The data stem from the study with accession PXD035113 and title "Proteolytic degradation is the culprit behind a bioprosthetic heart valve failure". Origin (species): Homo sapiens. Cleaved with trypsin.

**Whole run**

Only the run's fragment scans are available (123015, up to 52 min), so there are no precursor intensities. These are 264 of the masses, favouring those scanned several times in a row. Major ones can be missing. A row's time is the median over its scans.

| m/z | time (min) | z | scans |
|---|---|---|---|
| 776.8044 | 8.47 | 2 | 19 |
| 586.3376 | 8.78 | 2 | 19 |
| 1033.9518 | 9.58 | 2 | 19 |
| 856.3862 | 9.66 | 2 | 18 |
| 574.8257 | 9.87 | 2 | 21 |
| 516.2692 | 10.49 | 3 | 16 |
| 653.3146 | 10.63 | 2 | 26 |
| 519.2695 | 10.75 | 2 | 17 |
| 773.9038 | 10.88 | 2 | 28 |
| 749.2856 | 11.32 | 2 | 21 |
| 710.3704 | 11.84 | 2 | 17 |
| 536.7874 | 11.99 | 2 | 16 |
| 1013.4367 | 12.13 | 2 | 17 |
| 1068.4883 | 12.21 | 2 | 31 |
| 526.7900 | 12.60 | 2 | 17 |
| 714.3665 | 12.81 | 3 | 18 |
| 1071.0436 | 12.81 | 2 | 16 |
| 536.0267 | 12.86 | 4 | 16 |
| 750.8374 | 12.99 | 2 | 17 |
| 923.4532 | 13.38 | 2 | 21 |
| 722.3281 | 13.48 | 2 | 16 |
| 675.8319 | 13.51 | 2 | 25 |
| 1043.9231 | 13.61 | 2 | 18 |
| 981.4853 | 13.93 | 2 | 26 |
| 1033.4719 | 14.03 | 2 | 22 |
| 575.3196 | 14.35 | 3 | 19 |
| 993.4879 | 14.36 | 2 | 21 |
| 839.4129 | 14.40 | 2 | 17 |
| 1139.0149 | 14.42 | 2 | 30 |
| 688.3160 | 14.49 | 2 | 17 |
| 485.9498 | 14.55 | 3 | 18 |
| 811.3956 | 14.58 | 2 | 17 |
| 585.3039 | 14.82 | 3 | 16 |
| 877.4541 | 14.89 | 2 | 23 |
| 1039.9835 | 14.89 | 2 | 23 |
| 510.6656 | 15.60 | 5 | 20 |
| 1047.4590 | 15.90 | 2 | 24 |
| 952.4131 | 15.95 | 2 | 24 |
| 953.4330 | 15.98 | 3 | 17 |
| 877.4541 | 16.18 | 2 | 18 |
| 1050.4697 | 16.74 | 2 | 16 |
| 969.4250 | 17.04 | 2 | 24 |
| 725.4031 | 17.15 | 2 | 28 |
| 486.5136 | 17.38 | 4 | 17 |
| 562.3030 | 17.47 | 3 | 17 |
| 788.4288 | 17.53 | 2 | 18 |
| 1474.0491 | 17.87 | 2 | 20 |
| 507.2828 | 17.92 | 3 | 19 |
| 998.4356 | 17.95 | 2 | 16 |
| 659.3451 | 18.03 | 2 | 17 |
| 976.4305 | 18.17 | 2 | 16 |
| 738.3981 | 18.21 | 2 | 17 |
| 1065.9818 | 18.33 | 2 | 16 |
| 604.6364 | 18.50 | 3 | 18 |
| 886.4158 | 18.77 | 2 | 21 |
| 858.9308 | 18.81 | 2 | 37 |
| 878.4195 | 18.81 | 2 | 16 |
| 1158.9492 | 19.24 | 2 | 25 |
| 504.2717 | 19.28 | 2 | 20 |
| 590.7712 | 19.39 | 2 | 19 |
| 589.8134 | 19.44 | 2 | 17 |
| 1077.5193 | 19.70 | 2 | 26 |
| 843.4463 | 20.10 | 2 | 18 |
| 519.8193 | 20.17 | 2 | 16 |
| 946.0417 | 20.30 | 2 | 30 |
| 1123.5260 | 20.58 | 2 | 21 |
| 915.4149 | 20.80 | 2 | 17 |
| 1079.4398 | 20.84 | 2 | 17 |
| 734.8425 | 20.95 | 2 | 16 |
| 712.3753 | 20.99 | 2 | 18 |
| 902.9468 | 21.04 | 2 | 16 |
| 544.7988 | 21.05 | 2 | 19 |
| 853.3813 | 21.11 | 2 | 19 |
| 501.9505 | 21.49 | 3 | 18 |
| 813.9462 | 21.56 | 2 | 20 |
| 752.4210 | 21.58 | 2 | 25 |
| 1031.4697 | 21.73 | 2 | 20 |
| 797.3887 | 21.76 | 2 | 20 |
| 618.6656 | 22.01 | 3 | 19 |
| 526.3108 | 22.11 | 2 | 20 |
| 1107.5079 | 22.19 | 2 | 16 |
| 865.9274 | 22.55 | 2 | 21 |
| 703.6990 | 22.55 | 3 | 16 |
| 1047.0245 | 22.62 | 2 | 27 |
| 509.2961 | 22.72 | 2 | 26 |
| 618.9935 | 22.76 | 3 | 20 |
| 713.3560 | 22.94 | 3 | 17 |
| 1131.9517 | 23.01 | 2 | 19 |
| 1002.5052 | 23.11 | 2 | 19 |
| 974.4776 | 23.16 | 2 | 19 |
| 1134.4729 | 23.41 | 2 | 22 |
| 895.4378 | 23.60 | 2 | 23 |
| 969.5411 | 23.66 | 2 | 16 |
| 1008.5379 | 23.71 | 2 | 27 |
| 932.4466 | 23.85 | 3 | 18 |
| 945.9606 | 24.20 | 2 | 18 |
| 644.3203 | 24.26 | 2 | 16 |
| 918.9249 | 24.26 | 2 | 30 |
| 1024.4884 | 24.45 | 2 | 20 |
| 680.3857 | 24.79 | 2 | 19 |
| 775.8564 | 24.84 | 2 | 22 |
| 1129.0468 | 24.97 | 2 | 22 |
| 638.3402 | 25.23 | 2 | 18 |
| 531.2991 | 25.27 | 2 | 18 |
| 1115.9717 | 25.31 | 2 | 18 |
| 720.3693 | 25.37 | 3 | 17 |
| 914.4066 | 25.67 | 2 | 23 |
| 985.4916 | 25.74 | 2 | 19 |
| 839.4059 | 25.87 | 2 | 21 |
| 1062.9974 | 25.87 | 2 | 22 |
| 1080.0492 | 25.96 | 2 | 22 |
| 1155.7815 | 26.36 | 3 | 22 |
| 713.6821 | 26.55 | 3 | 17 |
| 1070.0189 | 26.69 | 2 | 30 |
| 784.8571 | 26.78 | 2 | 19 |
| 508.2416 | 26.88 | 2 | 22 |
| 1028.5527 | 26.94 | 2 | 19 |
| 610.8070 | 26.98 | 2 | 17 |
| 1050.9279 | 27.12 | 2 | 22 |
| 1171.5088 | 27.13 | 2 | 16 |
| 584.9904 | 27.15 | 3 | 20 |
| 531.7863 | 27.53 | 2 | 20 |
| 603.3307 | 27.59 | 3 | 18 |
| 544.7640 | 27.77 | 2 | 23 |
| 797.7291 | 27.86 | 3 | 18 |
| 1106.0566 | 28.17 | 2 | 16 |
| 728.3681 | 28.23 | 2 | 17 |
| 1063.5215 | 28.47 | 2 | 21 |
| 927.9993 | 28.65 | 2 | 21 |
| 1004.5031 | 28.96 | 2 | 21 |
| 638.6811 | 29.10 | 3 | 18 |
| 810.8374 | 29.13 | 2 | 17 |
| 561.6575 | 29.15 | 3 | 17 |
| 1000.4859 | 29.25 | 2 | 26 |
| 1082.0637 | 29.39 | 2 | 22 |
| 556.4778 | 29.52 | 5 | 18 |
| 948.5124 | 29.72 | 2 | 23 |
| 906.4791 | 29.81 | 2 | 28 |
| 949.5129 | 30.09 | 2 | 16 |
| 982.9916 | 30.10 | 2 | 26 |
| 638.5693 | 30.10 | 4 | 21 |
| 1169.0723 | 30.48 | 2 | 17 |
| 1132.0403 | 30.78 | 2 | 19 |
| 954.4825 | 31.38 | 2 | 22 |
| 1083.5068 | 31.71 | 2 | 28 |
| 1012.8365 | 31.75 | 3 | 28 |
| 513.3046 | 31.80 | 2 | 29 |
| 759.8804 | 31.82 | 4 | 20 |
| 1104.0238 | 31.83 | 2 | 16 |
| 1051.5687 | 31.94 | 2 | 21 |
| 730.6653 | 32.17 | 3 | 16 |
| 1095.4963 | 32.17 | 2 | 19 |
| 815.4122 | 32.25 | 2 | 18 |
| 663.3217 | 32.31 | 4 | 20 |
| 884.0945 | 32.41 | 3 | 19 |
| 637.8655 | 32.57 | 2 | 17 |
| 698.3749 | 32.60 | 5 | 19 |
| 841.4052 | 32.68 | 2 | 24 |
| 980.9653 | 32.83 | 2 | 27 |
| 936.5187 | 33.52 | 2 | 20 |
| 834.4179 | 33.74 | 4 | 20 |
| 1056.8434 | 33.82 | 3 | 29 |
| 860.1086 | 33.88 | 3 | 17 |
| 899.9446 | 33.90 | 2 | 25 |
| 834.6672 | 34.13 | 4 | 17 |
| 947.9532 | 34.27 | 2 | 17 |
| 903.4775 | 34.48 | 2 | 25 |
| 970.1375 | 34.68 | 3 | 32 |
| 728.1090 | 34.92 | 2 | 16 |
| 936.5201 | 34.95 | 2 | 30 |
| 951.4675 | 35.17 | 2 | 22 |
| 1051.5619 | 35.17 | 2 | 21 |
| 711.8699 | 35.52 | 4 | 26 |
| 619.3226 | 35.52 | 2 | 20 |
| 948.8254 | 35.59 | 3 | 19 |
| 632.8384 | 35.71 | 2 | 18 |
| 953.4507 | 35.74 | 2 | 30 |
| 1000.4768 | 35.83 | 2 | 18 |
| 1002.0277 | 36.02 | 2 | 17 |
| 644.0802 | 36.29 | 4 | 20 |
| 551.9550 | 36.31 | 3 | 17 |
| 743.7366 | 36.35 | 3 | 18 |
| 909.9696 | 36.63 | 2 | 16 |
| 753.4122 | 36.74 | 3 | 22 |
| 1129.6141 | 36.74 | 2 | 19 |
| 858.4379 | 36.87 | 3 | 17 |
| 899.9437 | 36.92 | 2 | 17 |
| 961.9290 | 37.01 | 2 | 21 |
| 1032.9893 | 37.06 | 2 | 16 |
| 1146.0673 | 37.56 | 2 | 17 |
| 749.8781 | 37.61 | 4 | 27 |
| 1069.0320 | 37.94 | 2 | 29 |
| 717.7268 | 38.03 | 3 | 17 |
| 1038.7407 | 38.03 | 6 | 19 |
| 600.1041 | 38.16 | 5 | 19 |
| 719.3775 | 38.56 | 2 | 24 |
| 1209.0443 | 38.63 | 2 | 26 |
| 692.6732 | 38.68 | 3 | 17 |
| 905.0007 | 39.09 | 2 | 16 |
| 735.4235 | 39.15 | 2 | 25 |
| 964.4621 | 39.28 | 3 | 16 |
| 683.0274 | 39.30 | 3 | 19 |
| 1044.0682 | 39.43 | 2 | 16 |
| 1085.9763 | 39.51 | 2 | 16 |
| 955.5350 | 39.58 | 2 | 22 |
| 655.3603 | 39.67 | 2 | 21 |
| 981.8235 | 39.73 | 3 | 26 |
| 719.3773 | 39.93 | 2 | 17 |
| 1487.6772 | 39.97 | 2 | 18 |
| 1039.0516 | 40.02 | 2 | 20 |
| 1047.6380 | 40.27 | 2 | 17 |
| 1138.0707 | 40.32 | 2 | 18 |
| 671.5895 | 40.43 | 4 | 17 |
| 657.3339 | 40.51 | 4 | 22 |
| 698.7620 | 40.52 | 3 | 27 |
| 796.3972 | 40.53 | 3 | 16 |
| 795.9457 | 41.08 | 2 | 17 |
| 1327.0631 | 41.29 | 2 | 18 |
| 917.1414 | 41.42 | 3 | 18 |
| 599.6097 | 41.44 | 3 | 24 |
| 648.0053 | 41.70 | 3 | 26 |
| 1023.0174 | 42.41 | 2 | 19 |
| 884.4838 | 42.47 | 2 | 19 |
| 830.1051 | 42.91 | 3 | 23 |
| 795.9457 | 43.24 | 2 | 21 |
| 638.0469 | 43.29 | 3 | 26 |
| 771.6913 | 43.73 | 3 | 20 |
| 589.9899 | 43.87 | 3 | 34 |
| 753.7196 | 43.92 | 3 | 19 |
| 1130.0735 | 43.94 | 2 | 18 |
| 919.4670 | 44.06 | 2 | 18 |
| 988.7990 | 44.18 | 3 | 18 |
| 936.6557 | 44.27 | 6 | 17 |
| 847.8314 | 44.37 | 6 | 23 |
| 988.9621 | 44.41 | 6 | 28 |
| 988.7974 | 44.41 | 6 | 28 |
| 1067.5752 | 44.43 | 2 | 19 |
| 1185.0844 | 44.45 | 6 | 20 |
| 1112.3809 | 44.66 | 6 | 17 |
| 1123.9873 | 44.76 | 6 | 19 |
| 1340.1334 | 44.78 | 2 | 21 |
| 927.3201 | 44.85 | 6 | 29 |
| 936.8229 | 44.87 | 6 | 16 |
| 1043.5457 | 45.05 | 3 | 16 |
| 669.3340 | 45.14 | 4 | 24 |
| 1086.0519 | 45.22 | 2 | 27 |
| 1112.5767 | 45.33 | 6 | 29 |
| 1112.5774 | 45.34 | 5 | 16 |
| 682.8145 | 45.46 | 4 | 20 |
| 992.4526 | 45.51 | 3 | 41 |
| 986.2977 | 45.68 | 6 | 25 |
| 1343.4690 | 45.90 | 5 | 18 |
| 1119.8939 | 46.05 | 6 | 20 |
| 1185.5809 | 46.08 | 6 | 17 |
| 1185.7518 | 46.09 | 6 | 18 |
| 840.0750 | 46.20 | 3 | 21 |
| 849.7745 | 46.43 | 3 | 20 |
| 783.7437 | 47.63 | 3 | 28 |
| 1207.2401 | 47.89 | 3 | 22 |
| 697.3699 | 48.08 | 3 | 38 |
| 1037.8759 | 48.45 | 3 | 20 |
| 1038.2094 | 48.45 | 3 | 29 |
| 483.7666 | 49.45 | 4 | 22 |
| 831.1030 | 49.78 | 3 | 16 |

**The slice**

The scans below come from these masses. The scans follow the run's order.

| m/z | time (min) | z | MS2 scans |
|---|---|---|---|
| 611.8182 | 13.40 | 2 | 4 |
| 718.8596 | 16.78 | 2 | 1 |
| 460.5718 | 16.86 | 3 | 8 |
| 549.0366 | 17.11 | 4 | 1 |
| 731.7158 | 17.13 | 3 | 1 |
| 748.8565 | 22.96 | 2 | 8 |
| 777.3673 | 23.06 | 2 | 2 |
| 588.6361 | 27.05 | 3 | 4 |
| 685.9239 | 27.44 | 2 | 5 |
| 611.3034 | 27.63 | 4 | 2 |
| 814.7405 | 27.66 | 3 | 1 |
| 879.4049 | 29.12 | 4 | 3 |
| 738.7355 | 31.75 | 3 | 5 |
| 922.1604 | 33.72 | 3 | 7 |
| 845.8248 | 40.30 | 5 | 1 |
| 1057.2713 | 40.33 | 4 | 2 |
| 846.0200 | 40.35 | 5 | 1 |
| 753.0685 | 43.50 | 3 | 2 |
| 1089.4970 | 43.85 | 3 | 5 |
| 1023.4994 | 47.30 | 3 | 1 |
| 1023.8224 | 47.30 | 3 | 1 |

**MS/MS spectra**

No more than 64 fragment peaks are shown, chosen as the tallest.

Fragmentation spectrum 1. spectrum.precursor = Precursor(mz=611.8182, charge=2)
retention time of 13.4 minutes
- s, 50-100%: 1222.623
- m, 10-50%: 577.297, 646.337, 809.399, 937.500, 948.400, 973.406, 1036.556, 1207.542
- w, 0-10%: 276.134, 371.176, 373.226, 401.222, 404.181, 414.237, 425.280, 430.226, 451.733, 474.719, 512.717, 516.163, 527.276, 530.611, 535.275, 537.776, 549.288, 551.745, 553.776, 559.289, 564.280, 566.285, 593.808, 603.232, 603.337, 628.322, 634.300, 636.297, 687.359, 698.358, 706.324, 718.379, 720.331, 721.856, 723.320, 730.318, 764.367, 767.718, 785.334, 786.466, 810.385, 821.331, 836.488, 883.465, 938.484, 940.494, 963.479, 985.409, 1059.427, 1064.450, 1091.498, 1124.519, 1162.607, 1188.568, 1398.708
Potential peptides:
  GEVKYPLC[+57.0215]TR, probability 99%
Peak identities:
mz,ion
549.288,y4
646.337,y5 +P
809.399,y6 +Y
937.500,y7 +K
1036.556,y8 +V
414.237,b4
577.297,b5 +Y
628.322,y5-H2O
559.289,b5-H2O
1222.623,precursor
371.176,int PLC[+57.0215]

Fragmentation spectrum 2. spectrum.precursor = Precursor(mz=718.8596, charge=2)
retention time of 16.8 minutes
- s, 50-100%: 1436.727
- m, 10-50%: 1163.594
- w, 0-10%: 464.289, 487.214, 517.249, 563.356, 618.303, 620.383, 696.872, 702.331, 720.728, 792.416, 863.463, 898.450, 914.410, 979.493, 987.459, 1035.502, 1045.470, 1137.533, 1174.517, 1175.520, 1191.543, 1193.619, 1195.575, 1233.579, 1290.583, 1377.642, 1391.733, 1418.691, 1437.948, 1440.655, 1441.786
Potential peptides:
  C[+57.0215]LKDGAGD[+57.0215]VAFVK, probability 35%
Peak identities:
mz,ion
464.289,y4
563.356,y5 +V
792.416,y7 +GD[+57.0215]
863.463,y8 +A
1035.502,y10 +DG
1163.594,y11 +K
517.249,b4
702.331,b7 +GAG
1191.543,b11
1174.517,b11-NH3
1436.727,precursor
1175.520,b11-NH3 isotope

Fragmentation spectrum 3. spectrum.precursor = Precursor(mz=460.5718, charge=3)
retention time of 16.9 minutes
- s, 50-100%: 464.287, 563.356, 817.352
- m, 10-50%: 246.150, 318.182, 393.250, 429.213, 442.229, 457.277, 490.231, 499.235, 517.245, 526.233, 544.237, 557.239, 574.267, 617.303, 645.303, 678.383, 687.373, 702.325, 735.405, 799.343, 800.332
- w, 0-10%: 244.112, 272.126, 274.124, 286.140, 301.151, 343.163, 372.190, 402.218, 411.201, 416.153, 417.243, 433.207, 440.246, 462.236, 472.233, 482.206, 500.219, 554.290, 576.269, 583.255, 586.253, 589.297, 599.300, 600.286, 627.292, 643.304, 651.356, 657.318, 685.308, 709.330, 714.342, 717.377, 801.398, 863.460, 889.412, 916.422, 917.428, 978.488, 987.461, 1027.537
Potential peptides:
  C[+57.0215]LKDGAGDVAFVK, probability 99%
Peak identities:
mz,ion
393.250,y3 +FVK
464.287,y4 +A
563.356,y5 +V
678.383,y6 +D
735.405,y7 +G
863.460,y9 +GA
978.488,y10 +D
274.124,b2 +C[+57.0215]L
402.218,b3 +K
517.245,b4 +D
574.267,b5 +G
645.303,b6 +A
702.325,b7 +G
817.352,b8 +D
916.422,b9 +V
987.461,b10 +A
617.303,b12++ +FV
499.235,b4-H2O
500.219,b4-NH3
557.239,b5-NH3
627.292,b6-H2O
799.343,b8-H2O
800.332,b8-NH3
272.126,int GDV
286.140,int DVA
301.151,int KDG
318.182,int VAF
343.163,int AGDV
372.190,int KDGA
433.207,int DVAF

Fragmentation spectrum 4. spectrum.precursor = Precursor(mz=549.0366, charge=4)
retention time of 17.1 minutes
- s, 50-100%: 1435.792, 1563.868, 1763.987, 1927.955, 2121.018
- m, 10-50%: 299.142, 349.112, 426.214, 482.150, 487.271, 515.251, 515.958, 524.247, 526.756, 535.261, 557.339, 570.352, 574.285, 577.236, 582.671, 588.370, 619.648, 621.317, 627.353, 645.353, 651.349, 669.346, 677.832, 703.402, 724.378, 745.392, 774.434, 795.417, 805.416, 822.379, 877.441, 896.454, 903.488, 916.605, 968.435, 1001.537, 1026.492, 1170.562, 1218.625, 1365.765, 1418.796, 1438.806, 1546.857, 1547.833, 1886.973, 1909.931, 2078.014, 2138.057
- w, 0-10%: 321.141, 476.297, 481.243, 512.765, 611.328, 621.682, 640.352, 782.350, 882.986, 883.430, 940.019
Potential peptides:
  ENADSLQASLRPHADELKAK, probability 90%
Peak identities:
mz,ion
588.370,y5
703.402,y6 +D
774.434,y7 +A
1435.792,y13
1563.868,y14 +Q
1763.987,y16 +SL
940.019,y17++ +D
570.352,y5-H2O
1418.796,y13-NH3
1546.857,y14-NH3

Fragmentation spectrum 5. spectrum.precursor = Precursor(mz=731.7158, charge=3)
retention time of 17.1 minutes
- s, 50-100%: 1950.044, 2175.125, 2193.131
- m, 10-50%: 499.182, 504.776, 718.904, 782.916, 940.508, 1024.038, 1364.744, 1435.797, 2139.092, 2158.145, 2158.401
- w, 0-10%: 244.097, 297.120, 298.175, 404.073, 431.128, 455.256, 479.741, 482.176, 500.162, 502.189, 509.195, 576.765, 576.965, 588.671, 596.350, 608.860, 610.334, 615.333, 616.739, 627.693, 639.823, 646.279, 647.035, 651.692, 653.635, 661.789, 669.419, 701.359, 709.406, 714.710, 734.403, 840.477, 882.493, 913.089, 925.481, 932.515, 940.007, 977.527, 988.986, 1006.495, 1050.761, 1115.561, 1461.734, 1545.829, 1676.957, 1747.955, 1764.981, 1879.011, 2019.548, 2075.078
Potential peptides:
  ENADSLQASLRPHADELKAK, probability 90%
Peak identities:
mz,ion
504.776,y9++
1364.744,y12 +SLR
1435.797,y13 +A
1676.957,y15 +LQ
882.493,y16++ +S
1879.011,y17 +D
940.007,y17++
1950.044,y18 +A
244.097,b2 +EN
709.406,y13-H2O++
1545.829,y14-H2O
1024.038,y19-NH3++
297.120,b3-H2O
499.182,b5-H2O
500.162,b5-NH3
701.359,b13-H2O++
2193.131,precursor

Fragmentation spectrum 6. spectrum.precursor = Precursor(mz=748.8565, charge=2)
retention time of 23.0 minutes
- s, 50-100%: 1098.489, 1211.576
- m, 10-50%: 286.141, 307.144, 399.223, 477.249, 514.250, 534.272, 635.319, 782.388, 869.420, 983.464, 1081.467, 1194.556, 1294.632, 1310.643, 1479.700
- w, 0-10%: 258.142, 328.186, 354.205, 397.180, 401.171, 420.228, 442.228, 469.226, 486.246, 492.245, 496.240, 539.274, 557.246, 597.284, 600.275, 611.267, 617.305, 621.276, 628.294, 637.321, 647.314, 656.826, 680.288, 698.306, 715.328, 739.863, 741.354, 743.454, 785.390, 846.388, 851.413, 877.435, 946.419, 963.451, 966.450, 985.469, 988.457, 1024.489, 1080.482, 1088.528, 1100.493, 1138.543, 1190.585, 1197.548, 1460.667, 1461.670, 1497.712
Potential peptides:
  GEVLDNSFTGGIC[+57.0215]K, probability 99%
Peak identities:
mz,ion
307.144,y2 +C[+57.0215]K
420.228,y3 +I
477.249,y4 +G
534.272,y5 +G
635.319,y6 +T
782.388,y7 +F
869.420,y8 +S
983.464,y9 +N
1098.489,y10 +D
1211.576,y11 +L
1310.643,y12 +V
286.141,b3 +GEV
399.223,b4 +L
514.250,b5 +D
628.294,b6 +N
715.328,b7 +S
963.451,b9 +FT
617.305,y6-H2O
851.413,y8-H2O
1080.482,y10-H2O
1081.467,y10-NH3
1194.556,y11-NH3
597.284,y11-H2O++
647.314,y12-NH3++
496.240,b5-H2O
611.267,b6-NH3
698.306,b7-NH3
946.419,b9-NH3
258.142,a3
328.186,int VLD
442.228,int VLDN

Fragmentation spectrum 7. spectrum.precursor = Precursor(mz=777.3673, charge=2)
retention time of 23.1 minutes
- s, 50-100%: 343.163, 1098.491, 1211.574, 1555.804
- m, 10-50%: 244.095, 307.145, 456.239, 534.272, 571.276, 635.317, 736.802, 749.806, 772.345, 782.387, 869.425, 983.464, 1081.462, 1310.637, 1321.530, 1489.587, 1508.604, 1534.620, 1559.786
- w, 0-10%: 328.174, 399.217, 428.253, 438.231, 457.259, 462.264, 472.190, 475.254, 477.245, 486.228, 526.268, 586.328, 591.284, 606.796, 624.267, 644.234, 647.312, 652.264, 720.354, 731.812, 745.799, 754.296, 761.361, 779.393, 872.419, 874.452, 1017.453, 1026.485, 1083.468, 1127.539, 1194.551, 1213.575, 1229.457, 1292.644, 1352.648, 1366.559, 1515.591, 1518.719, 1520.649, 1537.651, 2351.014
Compared with scan 6, the neutral mass is about 57.02 Da heavier. Shared peaks include scan 6's y5, y6, y7, y8, y9, y10, y11 and y12. Shifted by that mass: scan 6's b3 to 343.163, b4 to 456.239, b5 to 571.276, b7 to 772.345.
Potential peptides:
  [+57.0215]-GEVLDNSFTGGIC[+57.0215]K, probability 85%
Peak identities:
mz,ion
307.145,y2 +C[+57.0215]K
477.245,y4 +GI
534.272,y5 +G
635.317,y6 +T
782.387,y7 +F
869.425,y8 +S
983.464,y9 +N
1098.491,y10 +D
1211.574,y11 +L
1310.637,y12 +V
720.354,y13++ +E
244.095,b2 +[+57.0215]-GE
343.163,b3 +V
456.239,b4 +L
571.276,b5 +D
772.345,b7 +NS
1081.462,y10-NH3
1194.551,y11-NH3
1292.644,y12-H2O
647.312,y12-NH3++
438.231,b4-H2O
428.253,a4

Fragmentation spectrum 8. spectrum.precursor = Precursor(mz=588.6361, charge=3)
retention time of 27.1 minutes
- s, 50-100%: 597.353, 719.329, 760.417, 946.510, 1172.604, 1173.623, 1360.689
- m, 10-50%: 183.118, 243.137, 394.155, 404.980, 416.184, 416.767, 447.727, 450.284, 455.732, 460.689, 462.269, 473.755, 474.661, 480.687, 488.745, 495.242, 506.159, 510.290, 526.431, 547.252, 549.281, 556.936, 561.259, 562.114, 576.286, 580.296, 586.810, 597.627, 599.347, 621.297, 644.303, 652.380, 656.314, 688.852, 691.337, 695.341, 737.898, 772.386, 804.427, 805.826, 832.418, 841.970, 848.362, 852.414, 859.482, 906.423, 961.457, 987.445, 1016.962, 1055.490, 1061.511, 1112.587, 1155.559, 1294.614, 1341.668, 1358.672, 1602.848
Potential peptides:
  YKNWPESVYFFKR, probability 99%
Peak identities:
mz,ion
450.284,y3 +FKR
597.353,y4 +F
760.417,y5 +Y
859.482,y6 +V
946.510,y7 +S
473.755,y7++
1172.604,y9 +PE
586.810,y9++
1358.672,y10 +W
1341.668,y10-NH3
987.445,b8-NH3

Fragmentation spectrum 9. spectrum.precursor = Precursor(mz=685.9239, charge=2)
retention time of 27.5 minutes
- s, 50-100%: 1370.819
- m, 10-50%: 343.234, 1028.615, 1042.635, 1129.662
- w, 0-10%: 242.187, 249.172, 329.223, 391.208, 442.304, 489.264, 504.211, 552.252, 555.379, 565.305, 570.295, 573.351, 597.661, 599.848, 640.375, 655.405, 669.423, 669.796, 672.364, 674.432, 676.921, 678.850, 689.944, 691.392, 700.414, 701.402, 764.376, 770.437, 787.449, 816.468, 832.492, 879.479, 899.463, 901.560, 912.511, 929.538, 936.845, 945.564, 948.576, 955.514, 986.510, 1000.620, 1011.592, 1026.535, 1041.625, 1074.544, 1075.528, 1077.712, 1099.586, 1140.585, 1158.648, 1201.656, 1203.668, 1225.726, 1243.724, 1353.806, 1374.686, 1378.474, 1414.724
Potential peptides:
  KLSPIYNLVPVK, probability 99%
Peak identities:
mz,ion
343.234,y3 +PVK
442.304,y4 +V
555.379,y5 +L
669.423,y6 +N
832.492,y7 +Y
945.564,y8 +I
1042.635,y9 +P
1129.662,y10 +S
242.187,b2 +KL
329.223,b3 +S
816.468,b7
929.538,b8 +L
1028.615,b9 +V
1225.726,y11-NH3
912.511,b8-NH3
1011.592,b9-NH3
1000.620,a9
676.921,precursor-H2O++

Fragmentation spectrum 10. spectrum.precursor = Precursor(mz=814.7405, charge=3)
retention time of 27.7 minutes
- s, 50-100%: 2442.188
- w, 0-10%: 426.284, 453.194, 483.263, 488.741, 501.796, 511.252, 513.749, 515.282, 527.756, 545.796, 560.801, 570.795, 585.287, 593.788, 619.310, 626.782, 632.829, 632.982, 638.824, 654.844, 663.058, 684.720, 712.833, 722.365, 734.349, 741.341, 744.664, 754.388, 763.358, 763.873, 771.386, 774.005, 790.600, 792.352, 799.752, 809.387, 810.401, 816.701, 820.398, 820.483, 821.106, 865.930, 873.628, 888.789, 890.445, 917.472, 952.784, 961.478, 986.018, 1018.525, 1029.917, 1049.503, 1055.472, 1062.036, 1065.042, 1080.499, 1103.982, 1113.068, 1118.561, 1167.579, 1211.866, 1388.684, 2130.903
Potential peptides:
  MSTHARPIC[+57.0215]LPC[+57.0215]TMEANLALR, probability 90%
Peak identities:
mz,ion
917.472,y8
1018.525,y9 +T
1388.684,y12 +LPC[+57.0215]
1062.036,y18++
527.756,b9++
1167.579,b10 +L
632.829,b11++ +P
712.833,b12++ +C[+57.0215]
763.358,b13++ +T
2442.188,precursor

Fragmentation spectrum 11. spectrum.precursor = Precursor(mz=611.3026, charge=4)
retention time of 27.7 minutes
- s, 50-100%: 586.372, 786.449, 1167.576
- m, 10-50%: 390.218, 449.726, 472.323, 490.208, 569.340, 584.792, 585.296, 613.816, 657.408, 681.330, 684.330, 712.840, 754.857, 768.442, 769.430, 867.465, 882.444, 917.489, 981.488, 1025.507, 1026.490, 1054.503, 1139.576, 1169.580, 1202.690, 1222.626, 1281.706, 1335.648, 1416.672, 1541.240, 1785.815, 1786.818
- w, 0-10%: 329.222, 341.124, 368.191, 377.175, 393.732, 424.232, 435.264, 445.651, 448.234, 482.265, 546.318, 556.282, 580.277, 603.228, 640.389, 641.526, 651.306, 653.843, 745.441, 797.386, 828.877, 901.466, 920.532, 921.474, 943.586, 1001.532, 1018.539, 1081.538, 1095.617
The same neutral mass as scan 10, in a different charge state and at about the same time. The peaks in common include scan 10's b10, b12++, y8 and y9.
Potential peptides:
  MSTHARPIC[+57.0215]LPC[+57.0215]TMEANLALR, probability 90%
Peak identities:
mz,ion
472.323,y4
586.372,y5 +N
657.408,y6 +A
786.449,y7 +E
393.732,y7++
917.489,y8 +M
1018.539,y9 +T
684.330,b6
1054.503,b9 +PIC[+57.0215]
1167.576,b10 +L
712.840,b12++ +PC[+57.0215]
828.877,b14++ +TM
1785.815,b15 +E
569.340,y5-NH3
640.389,y6-NH3
768.442,y7-H2O
769.430,y7-NH3
1001.532,y9-NH3
754.857,b13-NH3++
1786.818,b15 isotope

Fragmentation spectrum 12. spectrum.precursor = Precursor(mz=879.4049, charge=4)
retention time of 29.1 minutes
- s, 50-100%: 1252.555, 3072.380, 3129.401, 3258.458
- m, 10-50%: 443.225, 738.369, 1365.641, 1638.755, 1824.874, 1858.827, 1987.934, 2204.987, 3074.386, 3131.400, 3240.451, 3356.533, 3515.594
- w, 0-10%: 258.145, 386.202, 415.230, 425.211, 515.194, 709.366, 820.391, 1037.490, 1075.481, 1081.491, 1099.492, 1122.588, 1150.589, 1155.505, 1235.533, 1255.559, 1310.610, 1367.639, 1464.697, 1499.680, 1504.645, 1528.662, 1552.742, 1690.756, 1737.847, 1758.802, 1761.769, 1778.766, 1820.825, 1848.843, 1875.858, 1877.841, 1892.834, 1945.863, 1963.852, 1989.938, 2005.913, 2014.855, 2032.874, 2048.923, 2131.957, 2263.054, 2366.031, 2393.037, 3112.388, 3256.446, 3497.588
Potential peptides:
  SAVQGPPERDLC[+57.0215]GC[+57.0215]YSVSSVLPGC[+57.0215]AEPWNHGK, probability 99%
Peak identities:
mz,ion
738.369,y6
1155.505,y10
1252.555,y11 +P
1365.641,y12 +L
1464.697,y13 +V
1638.755,y15 +SS
1737.847,y16 +V
1824.874,y17 +S
1987.934,y18 +Y
2204.987,y20 +GC[+57.0215]
3072.380,y27
3129.401,y28 +G
3356.533,y30 +VQ
258.145,b3 +SAV
386.202,b4 +Q
443.225,b5 +G
1150.589,b11
1310.610,b12 +C[+57.0215]
1367.639,b13 +G
1963.852,b18
1075.481,b20++ +SV
2263.054,b21 +L
1235.533,y11-NH3
3112.388,y28-NH3
3240.451,y29-NH3
425.211,b5-H2O
1858.827,b17-H2O
1945.863,b18-H2O
2032.874,b19-H2O
2131.957,b20-H2O
415.230,a5
1122.588,a11
515.194,int PGC[+57.0215]AE

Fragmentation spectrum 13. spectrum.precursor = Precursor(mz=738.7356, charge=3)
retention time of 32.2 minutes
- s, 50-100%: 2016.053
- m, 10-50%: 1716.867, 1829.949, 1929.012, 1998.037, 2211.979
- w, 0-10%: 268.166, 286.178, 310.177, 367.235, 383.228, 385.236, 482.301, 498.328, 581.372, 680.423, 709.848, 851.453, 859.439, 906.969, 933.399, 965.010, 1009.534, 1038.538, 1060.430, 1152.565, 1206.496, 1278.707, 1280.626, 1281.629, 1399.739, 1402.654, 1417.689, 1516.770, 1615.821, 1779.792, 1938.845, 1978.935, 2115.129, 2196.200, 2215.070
Potential peptides:
  VVSVLTVVHQDWLNGKEYK, probability 99%
Peak identities:
mz,ion
310.177,y2 +YK
851.453,y7
1152.565,y9 +DW
1280.626,y10 +Q
1417.689,y11 +H
1516.770,y12 +V
1615.821,y13 +V
1716.867,y14 +T
1829.949,y15 +L
1929.012,y16 +V
965.010,y16++
2016.053,y17 +S
2115.129,y18 +V
286.178,b3 +VVS
498.328,b5 +VL
906.969,y15-NH3++
1998.037,y17-H2O
268.166,b3-H2O
367.235,b4-H2O
581.372,b6-H2O
680.423,b7-H2O

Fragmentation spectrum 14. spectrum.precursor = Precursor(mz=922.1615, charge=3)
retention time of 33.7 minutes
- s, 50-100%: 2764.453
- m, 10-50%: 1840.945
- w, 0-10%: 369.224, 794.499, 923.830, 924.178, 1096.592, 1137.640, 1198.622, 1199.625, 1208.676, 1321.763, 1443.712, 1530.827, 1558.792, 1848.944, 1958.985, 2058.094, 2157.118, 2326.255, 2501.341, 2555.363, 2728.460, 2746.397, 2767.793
Potential peptides:
  AHGVDKVVAC[+57.0215]TSAFLLWDPTKVPPR, probability 90%
Peak identities:
mz,ion
369.224,y3 +PPR
794.499,y7
1208.676,y10 +LWD
1321.763,y11 +L
1958.985,y17
2058.094,y18 +V
2157.118,y19 +V
1443.712,b14
1198.622,b22++
2764.453,precursor

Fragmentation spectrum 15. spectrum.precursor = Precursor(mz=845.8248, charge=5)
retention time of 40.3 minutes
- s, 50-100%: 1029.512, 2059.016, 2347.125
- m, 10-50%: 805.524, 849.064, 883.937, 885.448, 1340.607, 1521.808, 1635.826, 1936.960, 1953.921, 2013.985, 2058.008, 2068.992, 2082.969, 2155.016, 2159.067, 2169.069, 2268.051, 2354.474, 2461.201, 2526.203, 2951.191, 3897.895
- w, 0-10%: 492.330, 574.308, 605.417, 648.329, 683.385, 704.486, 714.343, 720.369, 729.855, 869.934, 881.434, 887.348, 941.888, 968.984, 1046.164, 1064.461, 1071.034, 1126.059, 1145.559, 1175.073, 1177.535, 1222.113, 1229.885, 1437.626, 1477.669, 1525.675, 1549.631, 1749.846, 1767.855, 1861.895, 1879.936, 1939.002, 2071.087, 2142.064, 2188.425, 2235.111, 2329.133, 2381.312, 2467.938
Potential peptides:
  LKHLIVTPSGC[+57.0215]GEQNMIGMTPTVIAVHYLDETEQWEK, probability 90%
Peak identities:
mz,ion
1064.461,y8
1177.535,y9 +L
1340.607,y10 +Y
1477.669,y11 +H
2058.008,y17
1029.512,y17++
2159.067,y18 +T
720.369,y18+++
1145.559,y19++ +M
2347.125,y20 +G
492.330,b4
605.417,b5 +I
704.486,b6 +V
805.524,b7 +T
2142.064,y18-NH3
1071.034,y18-H2O++
2329.133,y20-H2O
1222.113,y21-NH3++
1861.895,b17-NH3
1175.073,b22-NH3++
2059.016,y17 isotope

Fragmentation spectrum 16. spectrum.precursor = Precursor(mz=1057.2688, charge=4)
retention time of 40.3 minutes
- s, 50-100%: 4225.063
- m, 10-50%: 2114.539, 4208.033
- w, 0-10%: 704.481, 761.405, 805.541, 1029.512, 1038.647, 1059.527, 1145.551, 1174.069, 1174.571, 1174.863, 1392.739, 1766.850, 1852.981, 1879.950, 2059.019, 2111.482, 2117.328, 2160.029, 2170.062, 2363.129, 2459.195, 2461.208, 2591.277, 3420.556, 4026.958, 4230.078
Potential peptides:
  LKHLIVTPSGC[+57.0215]GEQN[+0.9840]MIGMTPTVIAVHYLDETEQWEK, probability 30%
  LKHLIVTPSGC[+57.0215]GEQ[+0.9840]NMIGMTPTVIAVHYLDETEQWEK, probability 25%
The peaks do not settle the modification site.
Peak identities for the first candidate:
mz,ion
1029.512,y17++
1145.551,y19++ +MT
1174.069,y20++ +G
2591.277,y22 +MI
1174.863,y31+++
704.481,b6
805.541,b7 +T
1392.739,b13
1766.850,b16 +QN[+0.9840]M
1879.950,b17 +I
1174.571,y20++ isotope

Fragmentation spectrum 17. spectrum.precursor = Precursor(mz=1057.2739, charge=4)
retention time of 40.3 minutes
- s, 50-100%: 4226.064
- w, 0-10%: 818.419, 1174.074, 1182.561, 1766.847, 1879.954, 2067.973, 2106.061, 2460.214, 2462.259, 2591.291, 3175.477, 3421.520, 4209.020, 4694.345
Potential peptides:
  LKHLIVTPSGC[+57.0215]GEQN[+0.9840]MIGMTPTVIAVHYLDETEQWEK, probability 40%
  LKHLIVTPSGC[+57.0215]GEQ[+0.9840]NMIGMTPTVIAVHYLDETEQWEK, probability 10%
The peaks do not settle the modification site.
Peak identities for the first candidate:
mz,ion
1174.074,y20++
2460.214,y21 +I
2591.291,y22 +M
3421.520,y30
818.419,b15++
1766.847,b16 +M
1879.954,b17 +I
2067.973,b19 +GM
4226.064,precursor

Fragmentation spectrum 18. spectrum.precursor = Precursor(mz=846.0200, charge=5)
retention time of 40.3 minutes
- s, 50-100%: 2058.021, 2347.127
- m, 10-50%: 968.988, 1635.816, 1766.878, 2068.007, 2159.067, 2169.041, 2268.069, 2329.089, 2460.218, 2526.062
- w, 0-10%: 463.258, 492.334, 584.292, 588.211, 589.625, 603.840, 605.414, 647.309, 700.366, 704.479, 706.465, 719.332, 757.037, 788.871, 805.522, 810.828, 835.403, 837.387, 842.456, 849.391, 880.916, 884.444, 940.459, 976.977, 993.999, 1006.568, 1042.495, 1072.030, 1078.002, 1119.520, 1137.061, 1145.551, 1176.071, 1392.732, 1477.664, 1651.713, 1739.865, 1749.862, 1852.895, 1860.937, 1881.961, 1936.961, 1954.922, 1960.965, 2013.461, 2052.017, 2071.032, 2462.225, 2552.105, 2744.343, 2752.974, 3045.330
Relative to scan 15, this peptide measures about 0.98 Da heavier. Shared peaks include that scan's b5, b6, b7, y11, y17, y18, y19++ and y20.
Potential peptides:
  LKHLIVTPSGC[+57.0215]GEQN[+0.9840]MIGMTPTVIAVHYLDETEQWEK, probability 70%
  LKHLIVTPSGC[+57.0215]GEQ[+0.9840]NMIGMTPTVIAVHYLDETEQWEK, probability 20%
The peaks do not settle the modification site.
Peak identities for the first candidate:
mz,ion
719.332,y5
1477.664,y11
788.871,y12++ +V
880.916,y14++ +IA
1960.965,y16 +TV
2058.021,y17 +P
2159.067,y18 +T
1145.551,y19++ +M
2347.127,y20 +G
2460.218,y21 +I
492.334,b4
605.414,b5 +I
704.479,b6 +V
805.522,b7 +T
603.840,b11++
1392.732,b13 +GE
1635.816,b15 +QN[+0.9840]
1766.878,b16 +M
589.625,b16+++
1936.961,b18 +IG
968.988,b18++
2068.007,b19 +M
2169.041,b20 +T
1137.061,y19-NH3++
2329.089,y20-H2O
588.211,int PSGC[+57.0215]GE

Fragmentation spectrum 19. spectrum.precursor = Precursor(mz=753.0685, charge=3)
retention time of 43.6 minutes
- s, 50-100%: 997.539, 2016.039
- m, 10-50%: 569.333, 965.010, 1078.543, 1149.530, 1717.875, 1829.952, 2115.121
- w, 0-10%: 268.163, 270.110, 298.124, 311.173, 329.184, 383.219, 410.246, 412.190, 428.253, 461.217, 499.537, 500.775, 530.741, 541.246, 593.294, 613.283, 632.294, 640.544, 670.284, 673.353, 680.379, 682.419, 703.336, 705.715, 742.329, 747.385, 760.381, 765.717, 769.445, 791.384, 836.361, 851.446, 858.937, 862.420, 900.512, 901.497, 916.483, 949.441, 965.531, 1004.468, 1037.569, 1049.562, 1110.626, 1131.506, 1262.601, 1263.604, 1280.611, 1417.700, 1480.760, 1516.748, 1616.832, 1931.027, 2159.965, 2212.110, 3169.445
Against scan 13, the neutral mass is about 43.00 Da heavier. Shared peaks include scan 13's y7, y10, y11, y12, y15, y16++, y17 and y18. Shifted by that mass: that scan's b3 to 329.184.
Potential peptides:
  [+43.0058]-VVSVLTVVHQDWLNGKEYK, probability 85%
Peak identities:
mz,ion
851.446,y7
1280.611,y10 +QDW
1417.700,y11 +H
1516.748,y12 +V
858.937,y14++ +TV
1829.952,y15 +L
965.010,y16++ +V
2016.039,y17 +S
2115.121,y18 +V
705.715,y18+++
329.184,b3 +[+43.0058]-VVS
428.253,b4 +V
1262.601,y10-H2O
1263.604,y10-NH3
632.294,y10-NH3++
1049.562,y18-NH3++
311.173,b3-H2O
410.246,b4-H2O
1616.832,b14-NH3
901.497,b16-NH3++
1931.027,b17-NH3
965.531,b17-H2O++
747.385,precursor-NH3+++

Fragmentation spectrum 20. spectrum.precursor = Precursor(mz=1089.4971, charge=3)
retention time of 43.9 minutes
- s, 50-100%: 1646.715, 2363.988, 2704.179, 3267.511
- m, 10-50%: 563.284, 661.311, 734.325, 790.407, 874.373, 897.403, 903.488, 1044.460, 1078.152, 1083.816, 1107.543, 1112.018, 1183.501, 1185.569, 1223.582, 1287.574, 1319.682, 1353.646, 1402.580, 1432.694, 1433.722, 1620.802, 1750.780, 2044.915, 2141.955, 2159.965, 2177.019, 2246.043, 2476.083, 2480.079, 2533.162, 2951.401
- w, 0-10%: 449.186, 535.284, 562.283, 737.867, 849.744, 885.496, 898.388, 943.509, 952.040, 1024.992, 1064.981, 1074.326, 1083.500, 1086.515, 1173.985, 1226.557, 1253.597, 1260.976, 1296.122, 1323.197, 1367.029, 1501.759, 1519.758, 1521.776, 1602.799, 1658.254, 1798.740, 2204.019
Potential peptides:
  TAGYGINILGM[+15.9949]DPLSTPFDNEFYN[+0.9840]GLC[+57.0215]NR, probability 98%
Peak identities:
mz,ion
449.186,y3 +C[+57.0215]NR
562.283,y4 +L
734.325,y6 +N[+0.9840]G
897.403,y7 +Y
1044.460,y8 +F
1402.580,y11 +DNE
1646.715,y13 +PF
874.373,y14++ +T
2044.915,y17 +PLS
2159.965,y18 +D
2363.988,y20 +GM[+15.9949]
2704.179,y23 +NIL
563.284,b6
790.407,b8 +NI
903.488,b9 +L
1107.543,b11 +GM[+15.9949]
1432.694,b14 +DPL
1519.758,b15 +S
1620.802,b16 +T
2533.162,b23
2141.955,y18-H2O
1173.985,y20-NH3++
885.496,b9-H2O
1501.759,b15-H2O
1602.799,b16-H2O
1083.500,precursor-H2O+++
1083.816,precursor-NH3+++

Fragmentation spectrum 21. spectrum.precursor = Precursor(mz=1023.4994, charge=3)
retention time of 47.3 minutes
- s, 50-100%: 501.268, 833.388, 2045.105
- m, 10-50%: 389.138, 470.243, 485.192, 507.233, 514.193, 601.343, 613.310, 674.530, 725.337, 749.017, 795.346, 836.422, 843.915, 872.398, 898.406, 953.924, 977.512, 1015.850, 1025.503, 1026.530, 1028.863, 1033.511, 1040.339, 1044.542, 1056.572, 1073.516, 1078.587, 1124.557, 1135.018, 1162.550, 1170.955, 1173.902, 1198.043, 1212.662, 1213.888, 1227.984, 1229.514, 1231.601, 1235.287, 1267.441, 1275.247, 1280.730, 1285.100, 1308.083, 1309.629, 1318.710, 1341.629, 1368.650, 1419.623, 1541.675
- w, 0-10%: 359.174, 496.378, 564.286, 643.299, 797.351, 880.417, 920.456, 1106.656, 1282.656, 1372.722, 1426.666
Potential peptides: no reliable match

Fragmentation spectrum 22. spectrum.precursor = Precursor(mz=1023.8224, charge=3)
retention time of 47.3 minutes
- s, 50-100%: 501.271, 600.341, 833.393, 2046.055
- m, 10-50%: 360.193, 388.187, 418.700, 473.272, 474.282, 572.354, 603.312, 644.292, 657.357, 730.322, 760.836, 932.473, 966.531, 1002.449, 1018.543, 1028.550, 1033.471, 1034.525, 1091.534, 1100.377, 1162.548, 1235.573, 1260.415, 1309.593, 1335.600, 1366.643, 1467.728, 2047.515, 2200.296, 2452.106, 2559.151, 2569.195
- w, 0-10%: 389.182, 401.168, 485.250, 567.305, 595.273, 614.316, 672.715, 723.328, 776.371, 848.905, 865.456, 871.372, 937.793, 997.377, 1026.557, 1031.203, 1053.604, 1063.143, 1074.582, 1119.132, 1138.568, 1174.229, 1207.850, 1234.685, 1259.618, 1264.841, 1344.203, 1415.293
Potential peptides:
  [-17.0265]-QLYLVGEDVEISC[+57.0215]LTGFETVGYQYFR, probability 90%
Peak identities:
mz,ion
485.250,y3 +YFR
776.371,y5 +YQ
833.393,y6 +G
932.473,y7 +V
1162.548,y9 +ET
1366.643,y11 +GF
1235.573,y21++
2569.195,y22 +V
388.187,b3 +[-17.0265]-QLY
501.271,b4 +L
600.341,b5 +V
657.357,b6 +G
2452.106,y21-H2O
360.193,a3
401.168,int VGED

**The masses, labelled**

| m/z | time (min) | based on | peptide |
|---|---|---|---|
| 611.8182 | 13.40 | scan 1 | GEVKYPLC[+57.0215]TR |
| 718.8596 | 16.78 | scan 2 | C[+57.0215]LKDGAGD[+57.0215]VAFVK (only a guess) |
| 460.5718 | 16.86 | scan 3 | C[+57.0215]LKDGAGDVAFVK |
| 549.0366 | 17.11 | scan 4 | ENADSLQASLRPHADELKAK |
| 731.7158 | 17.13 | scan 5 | ENADSLQASLRPHADELKAK |
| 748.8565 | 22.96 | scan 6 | GEVLDNSFTGGIC[+57.0215]K |
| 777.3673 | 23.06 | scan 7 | [+57.0215]-GEVLDNSFTGGIC[+57.0215]K |
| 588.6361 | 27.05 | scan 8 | YKNWPESVYFFKR |
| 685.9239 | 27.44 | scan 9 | KLSPIYNLVPVK |
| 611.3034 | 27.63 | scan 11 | MSTHARPIC[+57.0215]LPC[+57.0215]TMEANLALR |
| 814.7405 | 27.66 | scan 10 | MSTHARPIC[+57.0215]LPC[+57.0215]TMEANLALR |
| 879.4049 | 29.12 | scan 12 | SAVQGPPERDLC[+57.0215]GC[+57.0215]YSVSSVLPGC[+57.0215]AEPWNHGK |
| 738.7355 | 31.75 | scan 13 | VVSVLTVVHQDWLNGKEYK |
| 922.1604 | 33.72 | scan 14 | AHGVDKVVAC[+57.0215]TSAFLLWDPTKVPPR |
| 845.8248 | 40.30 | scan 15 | LKHLIVTPSGC[+57.0215]GEQNMIGMTPTVIAVHYLDETEQWEK |
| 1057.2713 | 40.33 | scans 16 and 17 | LKHLIVTPSGC[+57.0215]GEQN[+0.9840]MIGMTPTVIAVHYLDETEQWEK (only a guess) |
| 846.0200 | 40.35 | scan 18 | LKHLIVTPSGC[+57.0215]GEQN[+0.9840]MIGMTPTVIAVHYLDETEQWEK (site uncertain) |
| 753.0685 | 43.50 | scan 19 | [+43.0058]-VVSVLTVVHQDWLNGKEYK |
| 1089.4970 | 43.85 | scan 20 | TAGYGINILGM[+15.9949]DPLSTPFDNEFYN[+0.9840]GLC[+57.0215]NR |
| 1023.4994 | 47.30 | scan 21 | not assigned |
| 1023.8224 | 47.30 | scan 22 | [-17.0265]-QLYLVGEDVEISC[+57.0215]LTGFETVGYQYFR |